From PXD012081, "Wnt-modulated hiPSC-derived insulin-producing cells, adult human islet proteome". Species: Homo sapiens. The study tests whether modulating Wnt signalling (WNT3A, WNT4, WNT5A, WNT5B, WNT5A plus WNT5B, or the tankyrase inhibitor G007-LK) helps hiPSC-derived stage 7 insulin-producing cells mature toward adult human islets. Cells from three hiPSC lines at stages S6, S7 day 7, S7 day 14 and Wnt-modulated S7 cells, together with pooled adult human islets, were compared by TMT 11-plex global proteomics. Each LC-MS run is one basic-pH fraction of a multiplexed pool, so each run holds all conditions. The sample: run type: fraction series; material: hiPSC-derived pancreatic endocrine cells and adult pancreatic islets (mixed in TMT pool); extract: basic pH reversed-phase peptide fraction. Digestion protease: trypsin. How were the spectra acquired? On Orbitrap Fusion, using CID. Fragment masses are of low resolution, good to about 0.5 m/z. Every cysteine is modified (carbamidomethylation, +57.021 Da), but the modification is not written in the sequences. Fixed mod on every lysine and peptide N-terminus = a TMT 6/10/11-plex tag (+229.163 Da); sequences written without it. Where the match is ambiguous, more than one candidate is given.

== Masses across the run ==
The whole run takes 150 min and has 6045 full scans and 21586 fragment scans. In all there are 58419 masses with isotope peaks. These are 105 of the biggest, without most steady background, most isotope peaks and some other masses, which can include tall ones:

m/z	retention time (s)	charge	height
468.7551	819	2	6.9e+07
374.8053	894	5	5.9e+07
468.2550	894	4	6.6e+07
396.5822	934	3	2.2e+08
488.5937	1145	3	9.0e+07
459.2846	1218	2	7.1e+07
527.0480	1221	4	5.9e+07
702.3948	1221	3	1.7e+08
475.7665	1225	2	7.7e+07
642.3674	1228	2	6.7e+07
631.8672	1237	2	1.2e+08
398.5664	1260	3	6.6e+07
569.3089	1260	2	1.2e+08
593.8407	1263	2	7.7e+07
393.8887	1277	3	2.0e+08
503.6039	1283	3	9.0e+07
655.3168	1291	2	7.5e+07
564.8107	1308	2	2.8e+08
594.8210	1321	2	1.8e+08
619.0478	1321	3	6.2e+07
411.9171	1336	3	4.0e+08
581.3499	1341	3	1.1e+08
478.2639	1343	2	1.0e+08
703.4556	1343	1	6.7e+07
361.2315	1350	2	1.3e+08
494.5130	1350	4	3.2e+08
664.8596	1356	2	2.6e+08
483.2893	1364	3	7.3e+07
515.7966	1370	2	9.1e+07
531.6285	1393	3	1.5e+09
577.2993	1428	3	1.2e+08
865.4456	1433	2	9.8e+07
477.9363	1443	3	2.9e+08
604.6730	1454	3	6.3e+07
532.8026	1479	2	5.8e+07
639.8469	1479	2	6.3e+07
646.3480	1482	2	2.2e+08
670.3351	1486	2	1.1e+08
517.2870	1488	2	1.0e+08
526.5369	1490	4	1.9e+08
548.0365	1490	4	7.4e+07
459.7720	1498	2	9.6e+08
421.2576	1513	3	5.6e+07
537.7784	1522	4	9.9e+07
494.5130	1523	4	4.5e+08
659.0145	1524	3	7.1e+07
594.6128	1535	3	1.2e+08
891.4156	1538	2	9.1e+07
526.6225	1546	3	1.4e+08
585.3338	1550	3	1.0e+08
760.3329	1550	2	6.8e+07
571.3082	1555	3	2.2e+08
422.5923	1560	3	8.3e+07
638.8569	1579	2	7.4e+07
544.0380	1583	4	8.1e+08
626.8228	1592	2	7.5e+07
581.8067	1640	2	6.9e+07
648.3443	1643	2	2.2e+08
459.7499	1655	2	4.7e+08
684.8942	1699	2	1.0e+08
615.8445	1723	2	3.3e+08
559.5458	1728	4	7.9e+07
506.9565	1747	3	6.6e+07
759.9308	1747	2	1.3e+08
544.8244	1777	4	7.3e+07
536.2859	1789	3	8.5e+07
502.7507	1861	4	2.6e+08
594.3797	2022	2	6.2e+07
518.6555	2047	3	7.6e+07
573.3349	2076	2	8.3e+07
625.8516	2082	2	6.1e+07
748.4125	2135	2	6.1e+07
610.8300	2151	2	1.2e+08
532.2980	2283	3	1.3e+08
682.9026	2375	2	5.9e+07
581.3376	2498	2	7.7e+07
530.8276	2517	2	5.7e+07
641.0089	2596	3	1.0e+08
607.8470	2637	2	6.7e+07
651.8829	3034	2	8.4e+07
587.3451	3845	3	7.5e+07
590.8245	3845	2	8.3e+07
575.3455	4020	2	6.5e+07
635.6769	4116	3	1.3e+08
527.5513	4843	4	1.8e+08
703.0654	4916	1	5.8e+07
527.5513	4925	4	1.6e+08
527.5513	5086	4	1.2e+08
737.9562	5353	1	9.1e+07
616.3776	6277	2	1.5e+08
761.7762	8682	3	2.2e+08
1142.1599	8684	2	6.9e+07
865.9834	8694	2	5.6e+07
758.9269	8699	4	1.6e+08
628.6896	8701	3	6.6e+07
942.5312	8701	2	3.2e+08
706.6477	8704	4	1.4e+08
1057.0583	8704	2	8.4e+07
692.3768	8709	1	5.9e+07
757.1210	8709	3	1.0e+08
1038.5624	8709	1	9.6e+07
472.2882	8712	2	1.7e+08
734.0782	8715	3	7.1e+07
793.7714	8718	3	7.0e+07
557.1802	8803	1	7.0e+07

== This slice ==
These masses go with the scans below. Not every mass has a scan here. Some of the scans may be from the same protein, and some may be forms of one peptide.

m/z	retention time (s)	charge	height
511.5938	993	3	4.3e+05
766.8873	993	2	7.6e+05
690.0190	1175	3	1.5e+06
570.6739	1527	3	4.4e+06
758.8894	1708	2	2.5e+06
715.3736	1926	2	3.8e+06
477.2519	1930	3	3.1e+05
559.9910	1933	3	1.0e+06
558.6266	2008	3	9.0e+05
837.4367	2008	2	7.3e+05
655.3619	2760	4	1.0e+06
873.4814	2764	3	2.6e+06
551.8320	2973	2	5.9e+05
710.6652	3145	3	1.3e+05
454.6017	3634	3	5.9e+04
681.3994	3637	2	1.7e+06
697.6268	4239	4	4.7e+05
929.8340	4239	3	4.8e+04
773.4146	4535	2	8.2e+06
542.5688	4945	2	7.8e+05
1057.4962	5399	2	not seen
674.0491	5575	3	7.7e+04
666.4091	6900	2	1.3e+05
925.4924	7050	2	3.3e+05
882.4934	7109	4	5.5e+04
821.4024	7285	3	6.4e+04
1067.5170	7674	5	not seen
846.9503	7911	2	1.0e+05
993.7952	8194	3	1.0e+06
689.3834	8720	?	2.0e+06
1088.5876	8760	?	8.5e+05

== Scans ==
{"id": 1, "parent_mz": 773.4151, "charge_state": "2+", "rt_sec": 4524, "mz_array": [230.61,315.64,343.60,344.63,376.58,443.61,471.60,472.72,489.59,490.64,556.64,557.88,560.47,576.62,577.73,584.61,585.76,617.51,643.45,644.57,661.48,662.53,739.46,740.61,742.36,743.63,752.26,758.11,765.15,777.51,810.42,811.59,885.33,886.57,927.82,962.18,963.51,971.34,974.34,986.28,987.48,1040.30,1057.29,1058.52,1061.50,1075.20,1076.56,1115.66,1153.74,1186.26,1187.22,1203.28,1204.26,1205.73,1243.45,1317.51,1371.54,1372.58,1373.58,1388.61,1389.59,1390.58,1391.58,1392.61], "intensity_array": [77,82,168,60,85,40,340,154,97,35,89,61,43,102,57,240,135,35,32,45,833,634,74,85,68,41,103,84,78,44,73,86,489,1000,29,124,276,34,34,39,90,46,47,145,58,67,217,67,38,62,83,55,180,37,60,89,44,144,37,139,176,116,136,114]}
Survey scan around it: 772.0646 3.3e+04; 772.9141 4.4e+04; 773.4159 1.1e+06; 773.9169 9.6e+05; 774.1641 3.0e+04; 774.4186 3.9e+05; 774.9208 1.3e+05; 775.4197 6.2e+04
Peak labels: 489.59 -> y4 | 560.47 -> y5 +A | 661.48 -> y6 +T | 343.60 -> b1 +L | 471.60 -> b2 +Q | 584.61 -> b3 +I | 643.45 -> y6-H2O | 644.57 -> y6-NH3 | 315.64 -> a1 | 443.61 -> a2 | 556.64 -> a3 | 490.64 -> y4 13C
Candidates:
1) LQIWDTAGQER (prob. 0.50)
2) LQLWDTAGQER (prob. 0.30)
3) IQLWDTAGQER (prob. 0.15)
The I/L forms fit the peaks equally well.

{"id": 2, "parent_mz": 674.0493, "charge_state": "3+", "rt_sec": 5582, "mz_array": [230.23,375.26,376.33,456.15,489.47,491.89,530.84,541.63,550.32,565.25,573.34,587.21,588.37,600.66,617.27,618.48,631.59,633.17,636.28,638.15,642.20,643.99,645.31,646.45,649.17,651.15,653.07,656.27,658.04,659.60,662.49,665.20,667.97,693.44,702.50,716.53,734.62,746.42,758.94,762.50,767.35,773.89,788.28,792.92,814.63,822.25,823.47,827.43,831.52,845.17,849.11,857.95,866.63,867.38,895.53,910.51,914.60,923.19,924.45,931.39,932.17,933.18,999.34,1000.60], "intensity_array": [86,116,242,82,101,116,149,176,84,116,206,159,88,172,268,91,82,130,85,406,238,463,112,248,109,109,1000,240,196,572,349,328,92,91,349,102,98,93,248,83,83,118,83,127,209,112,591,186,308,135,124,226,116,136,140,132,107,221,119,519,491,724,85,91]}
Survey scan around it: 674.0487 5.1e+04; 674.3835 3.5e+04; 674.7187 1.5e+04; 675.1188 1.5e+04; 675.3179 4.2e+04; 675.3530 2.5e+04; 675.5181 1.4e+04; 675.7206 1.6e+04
Peak labels: 375.26 -> y3 +SLR | 617.27 -> y5 +LE | 746.42 -> y6 +E | 831.52 -> y12++ | 573.34 -> b6++ | 638.15 -> b7++ +E | 702.50 -> b8++ +E | 758.94 -> b9++ +L | 823.47 -> b10++ +E
Candidates:
1) ETQTVKEELESLR (prob. 0.99)

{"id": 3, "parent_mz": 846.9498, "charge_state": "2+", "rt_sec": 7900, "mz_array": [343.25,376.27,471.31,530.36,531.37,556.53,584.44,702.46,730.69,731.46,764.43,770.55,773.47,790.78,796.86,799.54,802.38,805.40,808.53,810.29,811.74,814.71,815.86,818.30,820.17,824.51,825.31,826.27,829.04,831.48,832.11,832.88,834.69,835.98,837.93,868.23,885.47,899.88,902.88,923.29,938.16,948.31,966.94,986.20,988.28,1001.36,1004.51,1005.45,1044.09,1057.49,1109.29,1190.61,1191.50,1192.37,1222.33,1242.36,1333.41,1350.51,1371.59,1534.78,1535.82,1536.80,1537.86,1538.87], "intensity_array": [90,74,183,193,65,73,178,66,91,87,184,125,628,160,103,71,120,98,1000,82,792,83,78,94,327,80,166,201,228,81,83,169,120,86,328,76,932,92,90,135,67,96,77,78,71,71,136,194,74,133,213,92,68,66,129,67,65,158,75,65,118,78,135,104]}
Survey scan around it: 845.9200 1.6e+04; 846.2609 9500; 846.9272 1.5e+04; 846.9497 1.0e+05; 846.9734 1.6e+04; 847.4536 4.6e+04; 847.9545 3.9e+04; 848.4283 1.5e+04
Peak labels: 808.53 -> y7 | 923.29 -> y8 +D | 1109.29 -> y9 +W | 1222.33 -> y10 +I | 1350.51 -> y11 +Q | 343.25 -> b1 +L | 471.31 -> b2 +Q | 584.44 -> b3 +I | 770.55 -> b4 +W | 885.47 -> b5 +D | 1057.49 -> b7 +TA | 1242.36 -> b9 +GQ | 1371.59 -> b10 +E | 764.43 -> b11++ +R | 868.23 -> b5-NH3 | 556.53 -> a3 | 837.93 -> prec-H2O++
Candidates:
1) LQIWDTAGQERF (prob. 0.55)
2) IQLWDTAGQERF (prob. 0.20)
3) LQLWDTAGQERF (prob. 0.20)
The I/L forms fit the peaks equally well.

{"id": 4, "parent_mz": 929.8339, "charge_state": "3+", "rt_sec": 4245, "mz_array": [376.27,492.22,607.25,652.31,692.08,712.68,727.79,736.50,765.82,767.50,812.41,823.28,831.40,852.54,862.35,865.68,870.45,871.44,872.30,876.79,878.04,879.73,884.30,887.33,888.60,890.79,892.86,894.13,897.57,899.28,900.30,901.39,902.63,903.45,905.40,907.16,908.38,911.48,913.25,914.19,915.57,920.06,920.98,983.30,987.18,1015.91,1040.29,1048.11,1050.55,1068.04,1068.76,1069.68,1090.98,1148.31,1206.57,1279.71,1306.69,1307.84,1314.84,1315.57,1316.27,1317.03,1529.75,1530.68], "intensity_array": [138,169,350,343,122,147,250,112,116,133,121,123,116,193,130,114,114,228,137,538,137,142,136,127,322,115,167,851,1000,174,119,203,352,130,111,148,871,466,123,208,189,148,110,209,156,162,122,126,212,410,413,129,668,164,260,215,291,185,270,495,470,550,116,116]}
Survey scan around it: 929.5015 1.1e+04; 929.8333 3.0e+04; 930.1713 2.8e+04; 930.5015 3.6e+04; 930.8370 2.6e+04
Peak labels: 376.27 -> y1 +K | 652.31 -> y3 +FE | 767.50 -> y4 +D | 692.08 -> y7++ +EKE | 870.45 -> y8++ +K | 1090.98 -> y12++ | 492.22 -> b2 +FD | 607.25 -> b3 +D | 1068.76 -> b12++ | 901.39 -> b6-H2O | 1206.57 -> b14++ or y14++
Candidates:
1) FDDTNPEKEKEDFEK (prob. 0.99)

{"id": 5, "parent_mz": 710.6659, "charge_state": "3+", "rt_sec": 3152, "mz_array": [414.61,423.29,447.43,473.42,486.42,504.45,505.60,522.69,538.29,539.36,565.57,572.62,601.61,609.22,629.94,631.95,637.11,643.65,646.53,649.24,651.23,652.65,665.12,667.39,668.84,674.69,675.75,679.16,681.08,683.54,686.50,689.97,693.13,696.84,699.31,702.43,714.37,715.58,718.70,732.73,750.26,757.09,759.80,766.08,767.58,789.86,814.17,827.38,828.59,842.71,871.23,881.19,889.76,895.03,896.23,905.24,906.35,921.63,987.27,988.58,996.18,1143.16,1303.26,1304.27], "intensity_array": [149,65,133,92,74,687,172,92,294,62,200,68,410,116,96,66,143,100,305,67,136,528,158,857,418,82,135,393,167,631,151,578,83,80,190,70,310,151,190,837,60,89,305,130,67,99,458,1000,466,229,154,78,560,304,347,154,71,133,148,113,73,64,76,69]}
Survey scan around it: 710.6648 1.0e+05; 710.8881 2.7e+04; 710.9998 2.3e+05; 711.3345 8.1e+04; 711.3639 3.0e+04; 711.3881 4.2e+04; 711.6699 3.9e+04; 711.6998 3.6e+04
Peak labels: 447.43 -> y4 | 504.45 -> y5 +G | 667.39 -> y6 +Y | 572.62 -> y10++ | 652.65 -> y11++ +C | 473.42 -> b3 +AGD | 601.61 -> b4 +Q | 714.37 -> b5 +I | 827.38 -> b6 +I | 732.73 -> b11++ | 814.17 -> b12++ +Y | 842.71 -> b13++ +G | 871.23 -> b14++ +G | 921.63 -> b15++ +T | 486.42 -> y5-H2O | 649.24 -> y6-H2O | 686.50 -> a5 | 505.60 -> y5 13C
Candidates:
1) AGDQIICM(ox)DDVYGGTNR (prob. 0.99)

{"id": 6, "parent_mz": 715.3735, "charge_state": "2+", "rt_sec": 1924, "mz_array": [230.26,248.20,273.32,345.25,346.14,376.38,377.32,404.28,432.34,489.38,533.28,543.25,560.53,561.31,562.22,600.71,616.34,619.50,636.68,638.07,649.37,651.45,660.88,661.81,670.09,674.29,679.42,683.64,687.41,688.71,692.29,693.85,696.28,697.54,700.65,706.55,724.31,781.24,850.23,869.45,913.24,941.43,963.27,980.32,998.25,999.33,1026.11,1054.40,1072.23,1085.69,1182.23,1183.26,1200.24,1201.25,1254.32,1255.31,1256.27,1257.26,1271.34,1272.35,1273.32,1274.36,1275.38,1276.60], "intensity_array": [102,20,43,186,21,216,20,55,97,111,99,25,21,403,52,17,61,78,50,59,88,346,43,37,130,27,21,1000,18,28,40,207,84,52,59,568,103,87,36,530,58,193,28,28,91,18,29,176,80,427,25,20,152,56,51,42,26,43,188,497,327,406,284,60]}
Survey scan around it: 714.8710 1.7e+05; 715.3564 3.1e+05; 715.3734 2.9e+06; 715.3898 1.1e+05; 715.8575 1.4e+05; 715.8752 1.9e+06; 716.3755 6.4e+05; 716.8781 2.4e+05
Peak labels: 376.38 -> y1 +K | 489.38 -> y2 +L | 649.37 -> y3 +C | 869.45 -> y5 +YG | 998.25 -> y6 +E | 1085.69 -> y7 +S | 345.25 -> b1 +D | 432.34 -> b2 +S | 561.31 -> b3 +E | 724.31 -> b4 +Y | 781.24 -> b5 +G | 941.43 -> b6 +C | 1054.40 -> b7 +L | 543.25 -> b3-H2O | 404.28 -> a2 | 533.28 -> a3 | 696.28 -> a4 | 377.32 -> y1 13C | 562.22 -> b3 13C | 999.33 -> y6 13C
Candidates:
1) DSEYGCLK (prob. 0.99)

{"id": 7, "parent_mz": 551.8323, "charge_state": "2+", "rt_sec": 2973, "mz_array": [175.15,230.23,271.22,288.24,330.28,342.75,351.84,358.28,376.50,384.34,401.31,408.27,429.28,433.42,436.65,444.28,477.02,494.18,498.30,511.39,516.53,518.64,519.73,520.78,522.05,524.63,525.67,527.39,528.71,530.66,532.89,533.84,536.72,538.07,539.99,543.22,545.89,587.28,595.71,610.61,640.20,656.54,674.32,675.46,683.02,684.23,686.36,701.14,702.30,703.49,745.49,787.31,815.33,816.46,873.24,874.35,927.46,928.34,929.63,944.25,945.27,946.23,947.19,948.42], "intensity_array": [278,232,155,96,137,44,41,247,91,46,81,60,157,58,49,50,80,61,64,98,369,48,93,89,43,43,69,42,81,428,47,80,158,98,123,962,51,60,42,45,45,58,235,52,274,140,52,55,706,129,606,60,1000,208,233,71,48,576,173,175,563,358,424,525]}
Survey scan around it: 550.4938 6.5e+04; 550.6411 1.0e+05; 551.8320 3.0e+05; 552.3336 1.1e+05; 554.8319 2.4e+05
Peak labels: 175.15 -> y1 +R | 288.24 -> y2 +I | 587.28 -> y4 +WI | 674.32 -> y5 +S | 745.49 -> y6 +A | 358.28 -> b1 +Q | 429.28 -> b2 +A | 516.53 -> b3 +S | 702.30 -> b4 +W | 815.33 -> b5 +I | 928.34 -> b6 +I | 271.22 -> y2-NH3 | 384.34 -> y3-NH3 | 656.54 -> y5-H2O | 498.30 -> b3-H2O | 330.28 -> a1 | 401.31 -> y3 or a2 | 543.22 -> prec-H2O++ | 675.46 -> y5 13C | 703.49 -> b4 13C | 816.46 -> b5 13C
Candidates:
1) QASWIIR (prob. 0.99)

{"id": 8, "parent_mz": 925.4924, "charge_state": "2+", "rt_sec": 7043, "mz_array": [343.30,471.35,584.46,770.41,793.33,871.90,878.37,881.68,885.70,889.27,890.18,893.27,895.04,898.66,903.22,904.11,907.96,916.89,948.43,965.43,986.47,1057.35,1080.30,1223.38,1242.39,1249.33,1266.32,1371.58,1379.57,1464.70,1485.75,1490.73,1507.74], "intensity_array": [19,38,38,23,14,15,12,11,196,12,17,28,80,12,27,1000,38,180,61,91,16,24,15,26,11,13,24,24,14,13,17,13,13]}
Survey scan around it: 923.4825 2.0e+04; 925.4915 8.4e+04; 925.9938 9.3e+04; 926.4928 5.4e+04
Peak labels: 965.43 -> y8 | 1266.32 -> y10 +WD | 471.35 -> b2 +LQ | 584.46 -> b3 +I | 770.41 -> b4 +W | 885.70 -> b5 +D | 986.47 -> b6 +T | 1057.35 -> b7 +A | 1371.58 -> b10 +GQE | 948.43 -> y8-NH3
Candidates:
1) LQIWDTAGQER(cit)FR (prob. 0.45)
2) IQLWDTAGQER(cit)FR (prob. 0.15)
3) LQLWDTAGQER(cit)FR (prob. 0.15)
4) LQIWDTAGQ(deam)ERFR (prob. 0.05)

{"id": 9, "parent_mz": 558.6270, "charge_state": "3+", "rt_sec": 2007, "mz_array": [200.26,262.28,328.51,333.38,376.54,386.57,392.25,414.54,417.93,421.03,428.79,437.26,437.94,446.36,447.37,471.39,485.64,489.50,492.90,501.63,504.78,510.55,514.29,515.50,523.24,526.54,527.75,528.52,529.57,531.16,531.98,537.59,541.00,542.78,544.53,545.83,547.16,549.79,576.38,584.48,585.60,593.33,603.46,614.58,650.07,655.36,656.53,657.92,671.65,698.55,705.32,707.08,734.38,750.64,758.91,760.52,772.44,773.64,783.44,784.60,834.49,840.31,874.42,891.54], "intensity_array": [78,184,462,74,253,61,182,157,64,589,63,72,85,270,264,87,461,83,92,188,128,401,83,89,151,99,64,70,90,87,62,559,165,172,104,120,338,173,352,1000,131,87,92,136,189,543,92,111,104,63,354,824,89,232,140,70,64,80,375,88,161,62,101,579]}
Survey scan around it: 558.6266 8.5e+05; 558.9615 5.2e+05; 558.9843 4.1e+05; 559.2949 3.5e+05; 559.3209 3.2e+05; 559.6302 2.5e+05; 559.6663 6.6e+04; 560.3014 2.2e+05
Peak labels: 262.28 -> y2 +SR | 333.38 -> y3 +A | 447.37 -> y4 +N | 576.38 -> y5 +E | 705.32 -> y6 +E | 834.49 -> y7 +E | 417.93 -> y7++ | 891.54 -> y8 +G | 446.36 -> y8++ | 510.55 -> y9++ +Q | 545.83 -> y10++ +A | 414.54 -> b2 +LA | 584.48 -> b4 +AV | 328.51 -> b5++ +A | 421.03 -> b7++ +QG | 485.64 -> b8++ +E | 614.58 -> b10++ +EE | 671.65 -> b11++ +N | 707.08 -> b12++ +A | 750.64 -> b13++ +S | 874.42 -> y8-NH3 | 437.26 -> y8-H2O++ | 541.00 -> b9-H2O++ | 585.60 -> b4 13C
Candidates:
1) LAAVAQGEEENASR (prob. 0.99)

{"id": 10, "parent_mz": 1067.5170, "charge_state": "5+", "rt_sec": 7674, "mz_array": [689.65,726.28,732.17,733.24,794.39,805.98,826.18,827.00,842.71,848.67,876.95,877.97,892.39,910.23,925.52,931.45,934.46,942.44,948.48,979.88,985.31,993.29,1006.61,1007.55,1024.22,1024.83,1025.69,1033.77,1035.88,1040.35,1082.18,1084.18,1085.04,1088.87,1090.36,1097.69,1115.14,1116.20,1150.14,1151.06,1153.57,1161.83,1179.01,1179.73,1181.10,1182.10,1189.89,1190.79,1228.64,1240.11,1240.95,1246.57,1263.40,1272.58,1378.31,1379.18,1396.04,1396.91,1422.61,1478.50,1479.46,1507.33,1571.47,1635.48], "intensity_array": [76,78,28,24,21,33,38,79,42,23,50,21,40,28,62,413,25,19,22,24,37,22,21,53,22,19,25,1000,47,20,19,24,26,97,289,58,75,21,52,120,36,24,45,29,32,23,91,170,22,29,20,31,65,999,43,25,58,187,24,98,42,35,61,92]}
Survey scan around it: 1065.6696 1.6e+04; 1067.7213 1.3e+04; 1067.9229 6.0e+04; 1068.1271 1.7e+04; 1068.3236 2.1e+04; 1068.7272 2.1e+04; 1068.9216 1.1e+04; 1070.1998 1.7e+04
Peak labels: 848.67 -> y3 +DKK | 1033.77 -> y13++ | 1189.89 -> y16++ +GQQ | 931.45 -> y20+++ | 1378.31 -> b22++ | 1478.50 -> b24++ +SL
Candidates:
1) M(ox)QELYGDGKDGDTQTDAGGEPDSLGQQPTDTPYEWDLDKK (prob. 0.98)

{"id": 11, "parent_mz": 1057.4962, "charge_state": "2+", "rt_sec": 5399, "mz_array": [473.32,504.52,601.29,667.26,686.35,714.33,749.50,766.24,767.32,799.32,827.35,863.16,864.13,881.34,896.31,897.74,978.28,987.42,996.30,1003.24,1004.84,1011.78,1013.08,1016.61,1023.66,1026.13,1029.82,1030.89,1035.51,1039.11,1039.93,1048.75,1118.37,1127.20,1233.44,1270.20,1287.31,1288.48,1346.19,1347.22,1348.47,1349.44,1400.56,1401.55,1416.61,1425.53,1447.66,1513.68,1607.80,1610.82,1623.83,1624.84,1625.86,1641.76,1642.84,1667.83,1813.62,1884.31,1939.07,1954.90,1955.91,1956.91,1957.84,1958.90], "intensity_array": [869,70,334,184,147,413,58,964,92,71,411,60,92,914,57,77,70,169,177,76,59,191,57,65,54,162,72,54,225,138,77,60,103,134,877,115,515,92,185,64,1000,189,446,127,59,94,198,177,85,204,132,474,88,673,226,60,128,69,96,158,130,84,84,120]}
Against scan 5, this peptide measures about 16.00 Da lighter. Recurring here: that scan's b3, b4, b5, b6 and y6.
Peak labels: 667.26 -> y6 | 766.24 -> y7 +V | 881.34 -> y8 +D | 996.30 -> y9 +D | 1127.20 -> y10 +M | 1287.31 -> y11 +C | 1400.56 -> y12 +I | 1513.68 -> y13 +I | 1641.76 -> y14 +Q | 1813.62 -> y16 +GD | 473.32 -> b3 +AGD | 601.29 -> b4 +Q | 714.33 -> b5 +I | 827.35 -> b6 +I | 987.42 -> b7 +C | 1118.37 -> b8 +M | 1233.44 -> b9 +D | 1348.47 -> b10 +D | 1447.66 -> b11 +V | 1610.82 -> b12 +Y | 1667.83 -> b13 +G | 978.28 -> y9-H2O | 686.35 -> a5 | 799.32 -> a6 | 767.32 -> y7 13C | 1288.48 -> y11 13C | 1349.44 -> b10 13C | 1401.55 -> y12 13C | 1642.84 -> y14 13C
Candidates:
1) AGDQIICMDDVYGGTNR (prob. 0.99)

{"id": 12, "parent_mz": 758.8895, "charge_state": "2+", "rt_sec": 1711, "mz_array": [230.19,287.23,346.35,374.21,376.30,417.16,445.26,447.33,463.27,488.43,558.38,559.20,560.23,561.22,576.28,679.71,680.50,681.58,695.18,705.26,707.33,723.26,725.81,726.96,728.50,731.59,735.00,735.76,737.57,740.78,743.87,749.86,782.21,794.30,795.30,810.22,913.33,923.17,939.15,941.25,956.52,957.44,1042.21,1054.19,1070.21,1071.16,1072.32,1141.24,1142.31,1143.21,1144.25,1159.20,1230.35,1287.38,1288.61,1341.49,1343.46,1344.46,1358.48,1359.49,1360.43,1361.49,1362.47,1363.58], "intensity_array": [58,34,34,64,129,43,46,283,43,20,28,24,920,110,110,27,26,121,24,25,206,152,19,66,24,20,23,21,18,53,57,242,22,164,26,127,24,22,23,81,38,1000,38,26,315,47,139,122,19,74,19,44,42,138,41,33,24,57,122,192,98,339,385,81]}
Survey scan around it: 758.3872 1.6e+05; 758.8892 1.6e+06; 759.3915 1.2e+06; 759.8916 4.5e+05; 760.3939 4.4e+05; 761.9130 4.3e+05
Peak labels: 376.30 -> y1 +K | 447.33 -> y2 +A | 576.28 -> y3 +E | 707.33 -> y4 +M | 794.30 -> y5 +S | 957.44 -> y6 +Y | 1072.32 -> y7 +D | 1230.35 -> y9 +SA | 287.23 -> b1 +G | 374.21 -> b2 +S | 445.26 -> b3 +A | 560.23 -> b4 +D | 723.26 -> b5 +Y | 810.22 -> b6 +S | 941.25 -> b7 +M | 1070.21 -> b8 +E | 1141.24 -> b9 +A | 558.38 -> y3-H2O | 705.26 -> b5-H2O | 923.17 -> b7-H2O | 417.16 -> a3 | 695.18 -> a5 | 782.21 -> a6 | 913.33 -> a7 | 749.86 -> prec-H2O++ | 561.22 -> b4 13C | 795.30 -> y5 13C | 1071.16 -> b8 13C | 1142.31 -> b9 13C
Candidates:
1) GSADYSMEAK (prob. 0.99)

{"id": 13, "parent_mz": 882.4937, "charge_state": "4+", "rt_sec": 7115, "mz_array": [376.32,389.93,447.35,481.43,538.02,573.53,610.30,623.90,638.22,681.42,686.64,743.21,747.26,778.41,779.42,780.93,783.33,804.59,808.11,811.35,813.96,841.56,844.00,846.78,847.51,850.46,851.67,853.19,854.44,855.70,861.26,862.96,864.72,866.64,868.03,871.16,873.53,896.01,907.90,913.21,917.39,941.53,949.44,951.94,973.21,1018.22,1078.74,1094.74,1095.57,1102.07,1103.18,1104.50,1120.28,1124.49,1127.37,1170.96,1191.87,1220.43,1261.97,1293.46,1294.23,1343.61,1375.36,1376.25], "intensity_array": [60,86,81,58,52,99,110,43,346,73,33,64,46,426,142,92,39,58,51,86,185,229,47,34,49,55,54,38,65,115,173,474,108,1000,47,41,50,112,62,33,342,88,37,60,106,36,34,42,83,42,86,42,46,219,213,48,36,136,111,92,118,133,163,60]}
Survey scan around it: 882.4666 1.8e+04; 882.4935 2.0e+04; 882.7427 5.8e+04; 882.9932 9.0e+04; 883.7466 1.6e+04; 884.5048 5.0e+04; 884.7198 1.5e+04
Peak labels: 376.32 -> y1 +K | 447.35 -> y2 +A | 610.30 -> y3 +Y | 681.42 -> y4 +A | 778.41 -> y5 +P | 389.93 -> y5++ | 941.53 -> y6 +Y | 1078.74 -> y17++ | 1127.37 -> y18++ +P | 1191.87 -> y19++ +E | 481.43 -> b5++ | 538.02 -> b6++ +L | 573.53 -> b7++ +A | 638.22 -> b8++ +E | 913.21 -> b13++ | 1120.28 -> b17++ | 780.93 -> b18+++ +T | 1220.43 -> b19++ +V | 813.96 -> b19+++ | 1293.46 -> b20++ +M(ox) | 862.96 -> b20+++ | 1375.36 -> b21++ +Y | 917.39 -> b21+++ | 973.21 -> b23+++ +PA | 779.42 -> y5 13C
Candidates:
1) SGKTELAEPIAIRPTSETVM(ox)YPAYAK (prob. 0.99)

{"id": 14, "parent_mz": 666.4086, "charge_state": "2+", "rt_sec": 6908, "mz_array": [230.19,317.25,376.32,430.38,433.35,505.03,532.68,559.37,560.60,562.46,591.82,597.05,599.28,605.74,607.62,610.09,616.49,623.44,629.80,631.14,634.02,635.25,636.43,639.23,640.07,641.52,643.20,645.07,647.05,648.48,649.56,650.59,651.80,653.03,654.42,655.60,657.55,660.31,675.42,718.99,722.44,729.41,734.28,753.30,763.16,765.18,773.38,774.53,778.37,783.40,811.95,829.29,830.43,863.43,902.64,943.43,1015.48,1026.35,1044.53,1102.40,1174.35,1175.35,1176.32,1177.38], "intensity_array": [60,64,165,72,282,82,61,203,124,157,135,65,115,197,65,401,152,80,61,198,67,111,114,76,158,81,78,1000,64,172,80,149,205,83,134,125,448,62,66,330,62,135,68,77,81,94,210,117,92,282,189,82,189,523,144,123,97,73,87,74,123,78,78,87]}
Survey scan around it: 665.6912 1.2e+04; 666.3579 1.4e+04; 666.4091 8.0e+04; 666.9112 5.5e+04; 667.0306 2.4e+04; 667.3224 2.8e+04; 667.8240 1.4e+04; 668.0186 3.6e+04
Peak labels: 660.31 -> y6 | 773.38 -> y7 +L | 902.64 -> y8 +E | 1015.48 -> y9 +I | 317.25 -> b1 +S | 430.38 -> b2 +I | 559.37 -> b3 +E | 729.41 -> b5 +LG | 830.43 -> b6 +T | 943.43 -> b7 +L | 1044.53 -> b8 +T | 654.42 -> b4-H2O | 657.55 -> prec-H2O++ | 774.53 -> y7 13C
Candidates:
1) SIELGTLTIR (prob. 0.99)

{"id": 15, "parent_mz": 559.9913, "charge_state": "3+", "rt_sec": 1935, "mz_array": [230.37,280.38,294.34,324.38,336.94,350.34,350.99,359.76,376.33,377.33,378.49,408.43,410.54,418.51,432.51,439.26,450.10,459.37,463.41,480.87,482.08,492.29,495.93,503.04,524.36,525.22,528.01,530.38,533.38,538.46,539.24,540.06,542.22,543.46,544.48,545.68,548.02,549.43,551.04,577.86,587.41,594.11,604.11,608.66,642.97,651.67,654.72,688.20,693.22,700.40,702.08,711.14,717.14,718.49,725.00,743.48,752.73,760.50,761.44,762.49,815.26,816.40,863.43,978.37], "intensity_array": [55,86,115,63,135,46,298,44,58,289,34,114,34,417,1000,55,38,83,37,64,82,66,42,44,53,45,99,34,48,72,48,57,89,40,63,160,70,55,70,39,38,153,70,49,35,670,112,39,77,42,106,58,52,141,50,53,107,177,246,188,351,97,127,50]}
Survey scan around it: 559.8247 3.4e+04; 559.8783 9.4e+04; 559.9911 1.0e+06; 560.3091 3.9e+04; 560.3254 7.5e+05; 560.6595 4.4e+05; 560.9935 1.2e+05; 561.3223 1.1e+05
Peak labels: 377.33 -> y3 +TTR | 492.29 -> y4 +D | 718.49 -> y6 +PE | 359.76 -> y6++ | 815.26 -> y7 +P | 408.43 -> y7++ | 978.37 -> y8 +Y | 587.41 -> b1 +K | 294.34 -> b1++ | 863.43 -> b3 +LY | 432.51 -> b3++ | 594.11 -> b6++ +PPE | 651.67 -> b7++ +D | 702.08 -> b8++ +T | 752.73 -> b9++ +T | 350.99 -> b2++ or y6-H2O++ | 378.49 -> y3 13C | 816.40 -> y7 13C
Candidates:
1) KLYPPEDTTR (prob. 0.99)

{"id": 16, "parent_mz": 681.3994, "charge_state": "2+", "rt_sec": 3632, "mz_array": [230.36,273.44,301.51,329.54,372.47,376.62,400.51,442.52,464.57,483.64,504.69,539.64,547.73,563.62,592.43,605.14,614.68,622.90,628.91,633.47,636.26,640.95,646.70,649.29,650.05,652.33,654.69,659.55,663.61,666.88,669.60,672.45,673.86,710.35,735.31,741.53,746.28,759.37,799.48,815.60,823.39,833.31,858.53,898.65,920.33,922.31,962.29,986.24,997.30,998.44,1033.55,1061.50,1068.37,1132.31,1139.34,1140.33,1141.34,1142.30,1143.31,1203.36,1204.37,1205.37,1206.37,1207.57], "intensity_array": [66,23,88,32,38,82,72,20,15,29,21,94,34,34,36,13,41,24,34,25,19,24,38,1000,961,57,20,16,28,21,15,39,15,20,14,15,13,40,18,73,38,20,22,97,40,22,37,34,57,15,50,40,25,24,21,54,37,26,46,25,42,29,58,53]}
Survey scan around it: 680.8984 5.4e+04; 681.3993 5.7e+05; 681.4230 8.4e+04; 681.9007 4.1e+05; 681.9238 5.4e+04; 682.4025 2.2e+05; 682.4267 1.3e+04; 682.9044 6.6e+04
Peak labels: 376.62 -> y1 +K | 539.64 -> y2 +Y | 815.60 -> y4 +YL | 301.51 -> b1 +A | 400.51 -> b2 +V | 273.44 -> a1 | 372.47 -> a2
Candidates:
1) AVM(ox)YLYK (prob. 0.90)

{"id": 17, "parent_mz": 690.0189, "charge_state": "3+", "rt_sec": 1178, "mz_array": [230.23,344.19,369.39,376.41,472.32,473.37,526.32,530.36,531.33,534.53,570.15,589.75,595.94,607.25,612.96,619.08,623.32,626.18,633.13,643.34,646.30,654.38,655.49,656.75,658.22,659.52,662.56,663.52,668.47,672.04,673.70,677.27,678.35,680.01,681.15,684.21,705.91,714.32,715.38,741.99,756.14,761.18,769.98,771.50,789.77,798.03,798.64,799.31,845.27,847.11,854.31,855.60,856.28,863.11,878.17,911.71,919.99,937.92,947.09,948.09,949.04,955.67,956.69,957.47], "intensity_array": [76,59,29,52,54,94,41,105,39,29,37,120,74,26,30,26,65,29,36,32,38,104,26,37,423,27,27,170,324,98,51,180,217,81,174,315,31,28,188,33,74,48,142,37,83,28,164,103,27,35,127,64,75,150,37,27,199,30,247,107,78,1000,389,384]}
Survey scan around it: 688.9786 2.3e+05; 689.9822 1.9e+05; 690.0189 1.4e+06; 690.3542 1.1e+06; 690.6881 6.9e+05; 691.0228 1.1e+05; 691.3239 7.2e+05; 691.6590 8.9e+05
Peak labels: 376.41 -> y1 +K | 473.37 -> y2 +P | 530.36 -> y3 +G | 658.22 -> y4 +Q | 715.38 -> y5 +G | 526.32 -> y9++ | 741.99 -> y14++ | 799.31 -> y16++ +GG | 863.11 -> y17++ +Q | 344.19 -> b1 +N | 472.32 -> b2 +Q | 643.34 -> b5 +GGG | 677.27 -> b13++ | 705.91 -> b14++ +G | 769.98 -> b15++ +Q | 668.47 -> b13-H2O++ | 684.21 -> prec-H2O+++ | 531.33 -> y3 13C
Candidates:
1) NQGGGLSSSGAGEGQGPK plus a sodium ion in place of a proton (+21.982 Da), site not determined (prob. 0.90)

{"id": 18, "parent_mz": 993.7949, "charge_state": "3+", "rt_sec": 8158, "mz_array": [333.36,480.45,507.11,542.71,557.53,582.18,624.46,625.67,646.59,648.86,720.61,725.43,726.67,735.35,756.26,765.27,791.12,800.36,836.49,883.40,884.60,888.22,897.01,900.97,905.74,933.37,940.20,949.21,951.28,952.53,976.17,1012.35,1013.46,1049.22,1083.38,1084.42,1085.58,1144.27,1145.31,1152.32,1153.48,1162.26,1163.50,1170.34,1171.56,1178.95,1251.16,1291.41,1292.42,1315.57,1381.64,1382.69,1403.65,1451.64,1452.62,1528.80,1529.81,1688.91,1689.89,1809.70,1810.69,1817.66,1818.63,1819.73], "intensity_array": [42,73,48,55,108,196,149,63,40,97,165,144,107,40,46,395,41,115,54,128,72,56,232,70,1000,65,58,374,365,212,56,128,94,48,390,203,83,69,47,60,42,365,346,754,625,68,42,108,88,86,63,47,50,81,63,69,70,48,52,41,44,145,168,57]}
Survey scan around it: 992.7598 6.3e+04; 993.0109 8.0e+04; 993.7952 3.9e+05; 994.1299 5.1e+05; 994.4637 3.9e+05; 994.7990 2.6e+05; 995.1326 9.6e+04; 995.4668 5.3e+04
Peak labels: 725.43 -> y7 | 951.28 -> y9 +PE | 1162.26 -> y11 +PN | 582.18 -> y11++ | 1291.41 -> y12 +E | 1451.64 -> y13 +C | 1809.70 -> y16 +PNF | 905.74 -> y16++ | 949.21 -> y17++ +S | 883.40 -> b5 | 1012.35 -> b6 +E | 1083.38 -> b7 +A | 1170.34 -> b8 +S | 1381.64 -> b10 +PN | 1528.80 -> b11 +F | 1817.66 -> b13 +CE | 933.37 -> y9-H2O | 1144.27 -> y11-H2O | 1152.32 -> b8-H2O | 1315.57 -> b21-H2O++ or b21-NH3++ | 884.60 -> b5 13C | 1013.46 -> b6 13C | 1084.42 -> b7 13C | 1153.48 -> b8-H2O 13C | 1292.42 -> y12 13C | 1382.69 -> b10 13C | 1452.62 -> y13 13C | 1529.81 -> b11 13C | 1810.69 -> y16 13C | 1818.63 -> b13 13C
Candidates:
1) DLVYYEASPNFCEPNPETGSFGTR (prob. 0.99)

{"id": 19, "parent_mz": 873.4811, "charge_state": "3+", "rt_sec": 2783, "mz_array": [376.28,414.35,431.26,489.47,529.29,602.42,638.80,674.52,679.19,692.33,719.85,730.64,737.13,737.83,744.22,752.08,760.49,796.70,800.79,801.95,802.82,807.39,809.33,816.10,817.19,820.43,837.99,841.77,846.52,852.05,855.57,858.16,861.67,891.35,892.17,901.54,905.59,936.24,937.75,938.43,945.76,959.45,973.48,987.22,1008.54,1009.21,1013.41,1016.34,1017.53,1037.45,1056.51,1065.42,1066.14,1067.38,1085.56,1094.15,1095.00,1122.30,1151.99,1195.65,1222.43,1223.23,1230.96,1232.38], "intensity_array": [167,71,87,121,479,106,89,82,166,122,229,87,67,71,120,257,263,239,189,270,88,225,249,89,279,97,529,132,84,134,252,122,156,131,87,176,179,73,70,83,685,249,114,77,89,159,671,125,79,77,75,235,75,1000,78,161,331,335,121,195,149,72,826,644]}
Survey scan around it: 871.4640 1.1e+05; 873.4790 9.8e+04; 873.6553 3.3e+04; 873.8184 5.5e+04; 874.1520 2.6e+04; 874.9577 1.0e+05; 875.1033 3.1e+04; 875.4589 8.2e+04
Peak labels: 376.28 -> y1 +K | 489.47 -> y2 +I | 602.42 -> y3 +L | 730.64 -> y4 +Q | 945.76 -> y6 +QS | 752.08 -> y9++ +KEA | 938.43 -> y12++ +NEE | 1095.00 -> y15++ +PSE | 1151.99 -> y16++ +N | 431.26 -> b2 +SN | 744.22 -> b5 +PSE | 987.22 -> b7 +NE | 737.83 -> b9++ +EK | 801.95 -> b10++ +E | 901.54 -> b12++ +AQ | 1009.21 -> b14++ +SQ | 1065.42 -> b15++ +L | 1122.30 -> b16++ +I | 1085.56 -> y15-H2O++ | 414.35 -> b2-NH3 | 936.24 -> b13-H2O++ | 1056.51 -> b15-H2O++
Candidates:
1) SNPSENEEKEAQSQLIK (prob. 0.99)

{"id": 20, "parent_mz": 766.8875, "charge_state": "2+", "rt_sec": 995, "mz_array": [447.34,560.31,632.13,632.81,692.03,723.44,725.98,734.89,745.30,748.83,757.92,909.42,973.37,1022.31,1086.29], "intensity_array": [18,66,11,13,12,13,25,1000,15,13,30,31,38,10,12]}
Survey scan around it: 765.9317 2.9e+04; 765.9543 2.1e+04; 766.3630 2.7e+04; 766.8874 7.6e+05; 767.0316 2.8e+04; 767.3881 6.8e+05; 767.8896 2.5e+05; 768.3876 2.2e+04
Against scan 12, the neutral mass is about 16.00 Da heavier. Shared peaks include scan 12's b4 and y2. Moved by the same mass: that scan's y6 to 973.37.
Peak labels: 447.34 -> y2 +AK | 973.37 -> y6 | 560.31 -> b4 | 757.92 -> prec-H2O++
Candidates:
1) GSADYSM(ox)EAK (prob. 0.90)

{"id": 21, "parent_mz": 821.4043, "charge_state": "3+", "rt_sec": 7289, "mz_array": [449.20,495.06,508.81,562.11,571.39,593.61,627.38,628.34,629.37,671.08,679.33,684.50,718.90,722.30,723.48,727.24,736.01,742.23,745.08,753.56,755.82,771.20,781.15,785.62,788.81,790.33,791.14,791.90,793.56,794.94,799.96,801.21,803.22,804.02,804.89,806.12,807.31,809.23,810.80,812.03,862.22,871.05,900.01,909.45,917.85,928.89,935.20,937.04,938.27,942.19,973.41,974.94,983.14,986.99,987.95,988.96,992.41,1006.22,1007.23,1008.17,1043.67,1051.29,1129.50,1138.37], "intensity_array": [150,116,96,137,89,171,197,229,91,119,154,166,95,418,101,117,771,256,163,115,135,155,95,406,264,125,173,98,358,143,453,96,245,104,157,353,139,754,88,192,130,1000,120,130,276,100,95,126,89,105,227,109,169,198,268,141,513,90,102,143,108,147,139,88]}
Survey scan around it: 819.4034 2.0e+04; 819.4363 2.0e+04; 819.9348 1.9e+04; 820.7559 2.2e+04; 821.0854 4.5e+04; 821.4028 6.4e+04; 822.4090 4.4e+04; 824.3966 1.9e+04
Peak labels: 449.20 -> y3 +NCR | 562.11 -> y4 +I | 722.30 -> y5 +C | 935.20 -> y7 +NV | 992.41 -> y8 +G | 806.12 -> b5 | 1129.50 -> b8 +PLL | 679.33 -> b10++ +NN | 736.01 -> b11++ +L | 871.05 -> b14++ +GNV | 723.48 -> y5 13C | 807.31 -> b5 13C
Candidates:
1) CSTNNPLLNNLGNVCINCR (prob. 0.90)

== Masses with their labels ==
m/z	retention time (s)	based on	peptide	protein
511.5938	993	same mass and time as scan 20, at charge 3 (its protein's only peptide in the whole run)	GSADYSM(ox)EAK	TLE3 (rests on one peptide)
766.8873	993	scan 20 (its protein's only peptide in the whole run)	GSADYSM(ox)EAK	TLE3 (rests on one peptide)
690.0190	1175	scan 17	NQGGGLSSSGAGEGQGPK + a sodium ion in place of a proton (+21.982 Da) (site open)	EPRS1
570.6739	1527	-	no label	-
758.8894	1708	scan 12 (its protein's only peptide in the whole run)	GSADYSMEAK	TLE3 (rests on one peptide)
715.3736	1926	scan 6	DSEYGCLK	DICER1
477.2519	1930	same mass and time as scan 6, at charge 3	DSEYGCLK	DICER1
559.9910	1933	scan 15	KLYPPEDTTR	DICER1
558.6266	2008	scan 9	LAAVAQGEEENASR	GCC2
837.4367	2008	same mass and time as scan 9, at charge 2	LAAVAQGEEENASR	GCC2
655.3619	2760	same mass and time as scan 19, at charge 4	SNPSENEEKEAQSQLIK	DNAJC3
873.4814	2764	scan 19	SNPSENEEKEAQSQLIK	DNAJC3
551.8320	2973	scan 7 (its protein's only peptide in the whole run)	QASWIIR	APCDD1 (rests on one peptide)
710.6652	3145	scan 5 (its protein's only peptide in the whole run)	AGDQIICM(ox)DDVYGGTNR	CTH (rests on one peptide)
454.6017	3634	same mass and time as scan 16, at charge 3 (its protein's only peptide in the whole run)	AVM(ox)YLYK	IWS1 (rests on one peptide)
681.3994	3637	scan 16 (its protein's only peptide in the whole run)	AVM(ox)YLYK	IWS1 (rests on one peptide)
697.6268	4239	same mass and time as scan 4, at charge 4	FDDTNPEKEKEDFEK	EPRS1
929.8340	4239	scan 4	FDDTNPEKEKEDFEK	EPRS1
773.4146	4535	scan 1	LQIWDTAGQER (I or L uncertain)	RAB1A (or a close relative)
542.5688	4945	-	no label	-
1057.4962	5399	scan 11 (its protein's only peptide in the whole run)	AGDQIICMDDVYGGTNR	CTH (rests on one peptide)
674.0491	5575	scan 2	ETQTVKEELESLR	GCC2
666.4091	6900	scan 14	SIELGTLTIR	IFT122
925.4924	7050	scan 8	LQIWDTAGQER(cit)FR (only a guess)	RAB1A (or a close relative), if the peptide is right
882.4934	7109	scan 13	SGKTELAEPIAIRPTSETVM(ox)YPAYAK	EPRS1
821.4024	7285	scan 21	CSTNNPLLNNLGNVCINCR	IFT122
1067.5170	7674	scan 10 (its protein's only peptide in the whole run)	M(ox)QELYGDGKDGDTQTDAGGEPDSLGQQPTDTPYEWDLDKK	HTATSF1 (rests on one peptide)
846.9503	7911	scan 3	LQIWDTAGQERF (I or L uncertain)	RAB1A (or a close relative)
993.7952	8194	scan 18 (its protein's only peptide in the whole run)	DLVYYEASPNFCEPNPETGSFGTR	WNT3A (rests on one peptide)
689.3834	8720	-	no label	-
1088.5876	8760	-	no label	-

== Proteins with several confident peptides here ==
- Scans 1 and 3: 2 peptides of Ras-related protein Rab-1A (RAB1A, P62820). These scans cover residues 62-73 of its 205 residues. Each could also come from a close relative. Scan 8 may belong here too.
- Scans 2 and 9: 2 peptides of GRIP and coiled-coil domain-containing protein 2 (GCC2, Q8IWJ2). These scans cover residues 987-999 and 1656-1669 of its 1684 residues.
- Scans 4, 13 and 17: 3 peptides of Bifunctional glutamate/proline--tRNA ligase (EPRS1, P07814). These scans cover residues 236-250, 992-1009 and 1107-1132 of its 1512 residues.
- Scans 6 and 15: 2 peptides of Endoribonuclease Dicer (DICER1, Q9UPY3). These scans cover residues 791-800 and 1636-1643 of its 1922 residues.
- Scans 14 and 21: 2 peptides of Intraflagellar transport protein 122 homolog (IFT122, Q9HBG6). These scans cover residues 1034-1043 and 1060-1078 of its 1241 residues.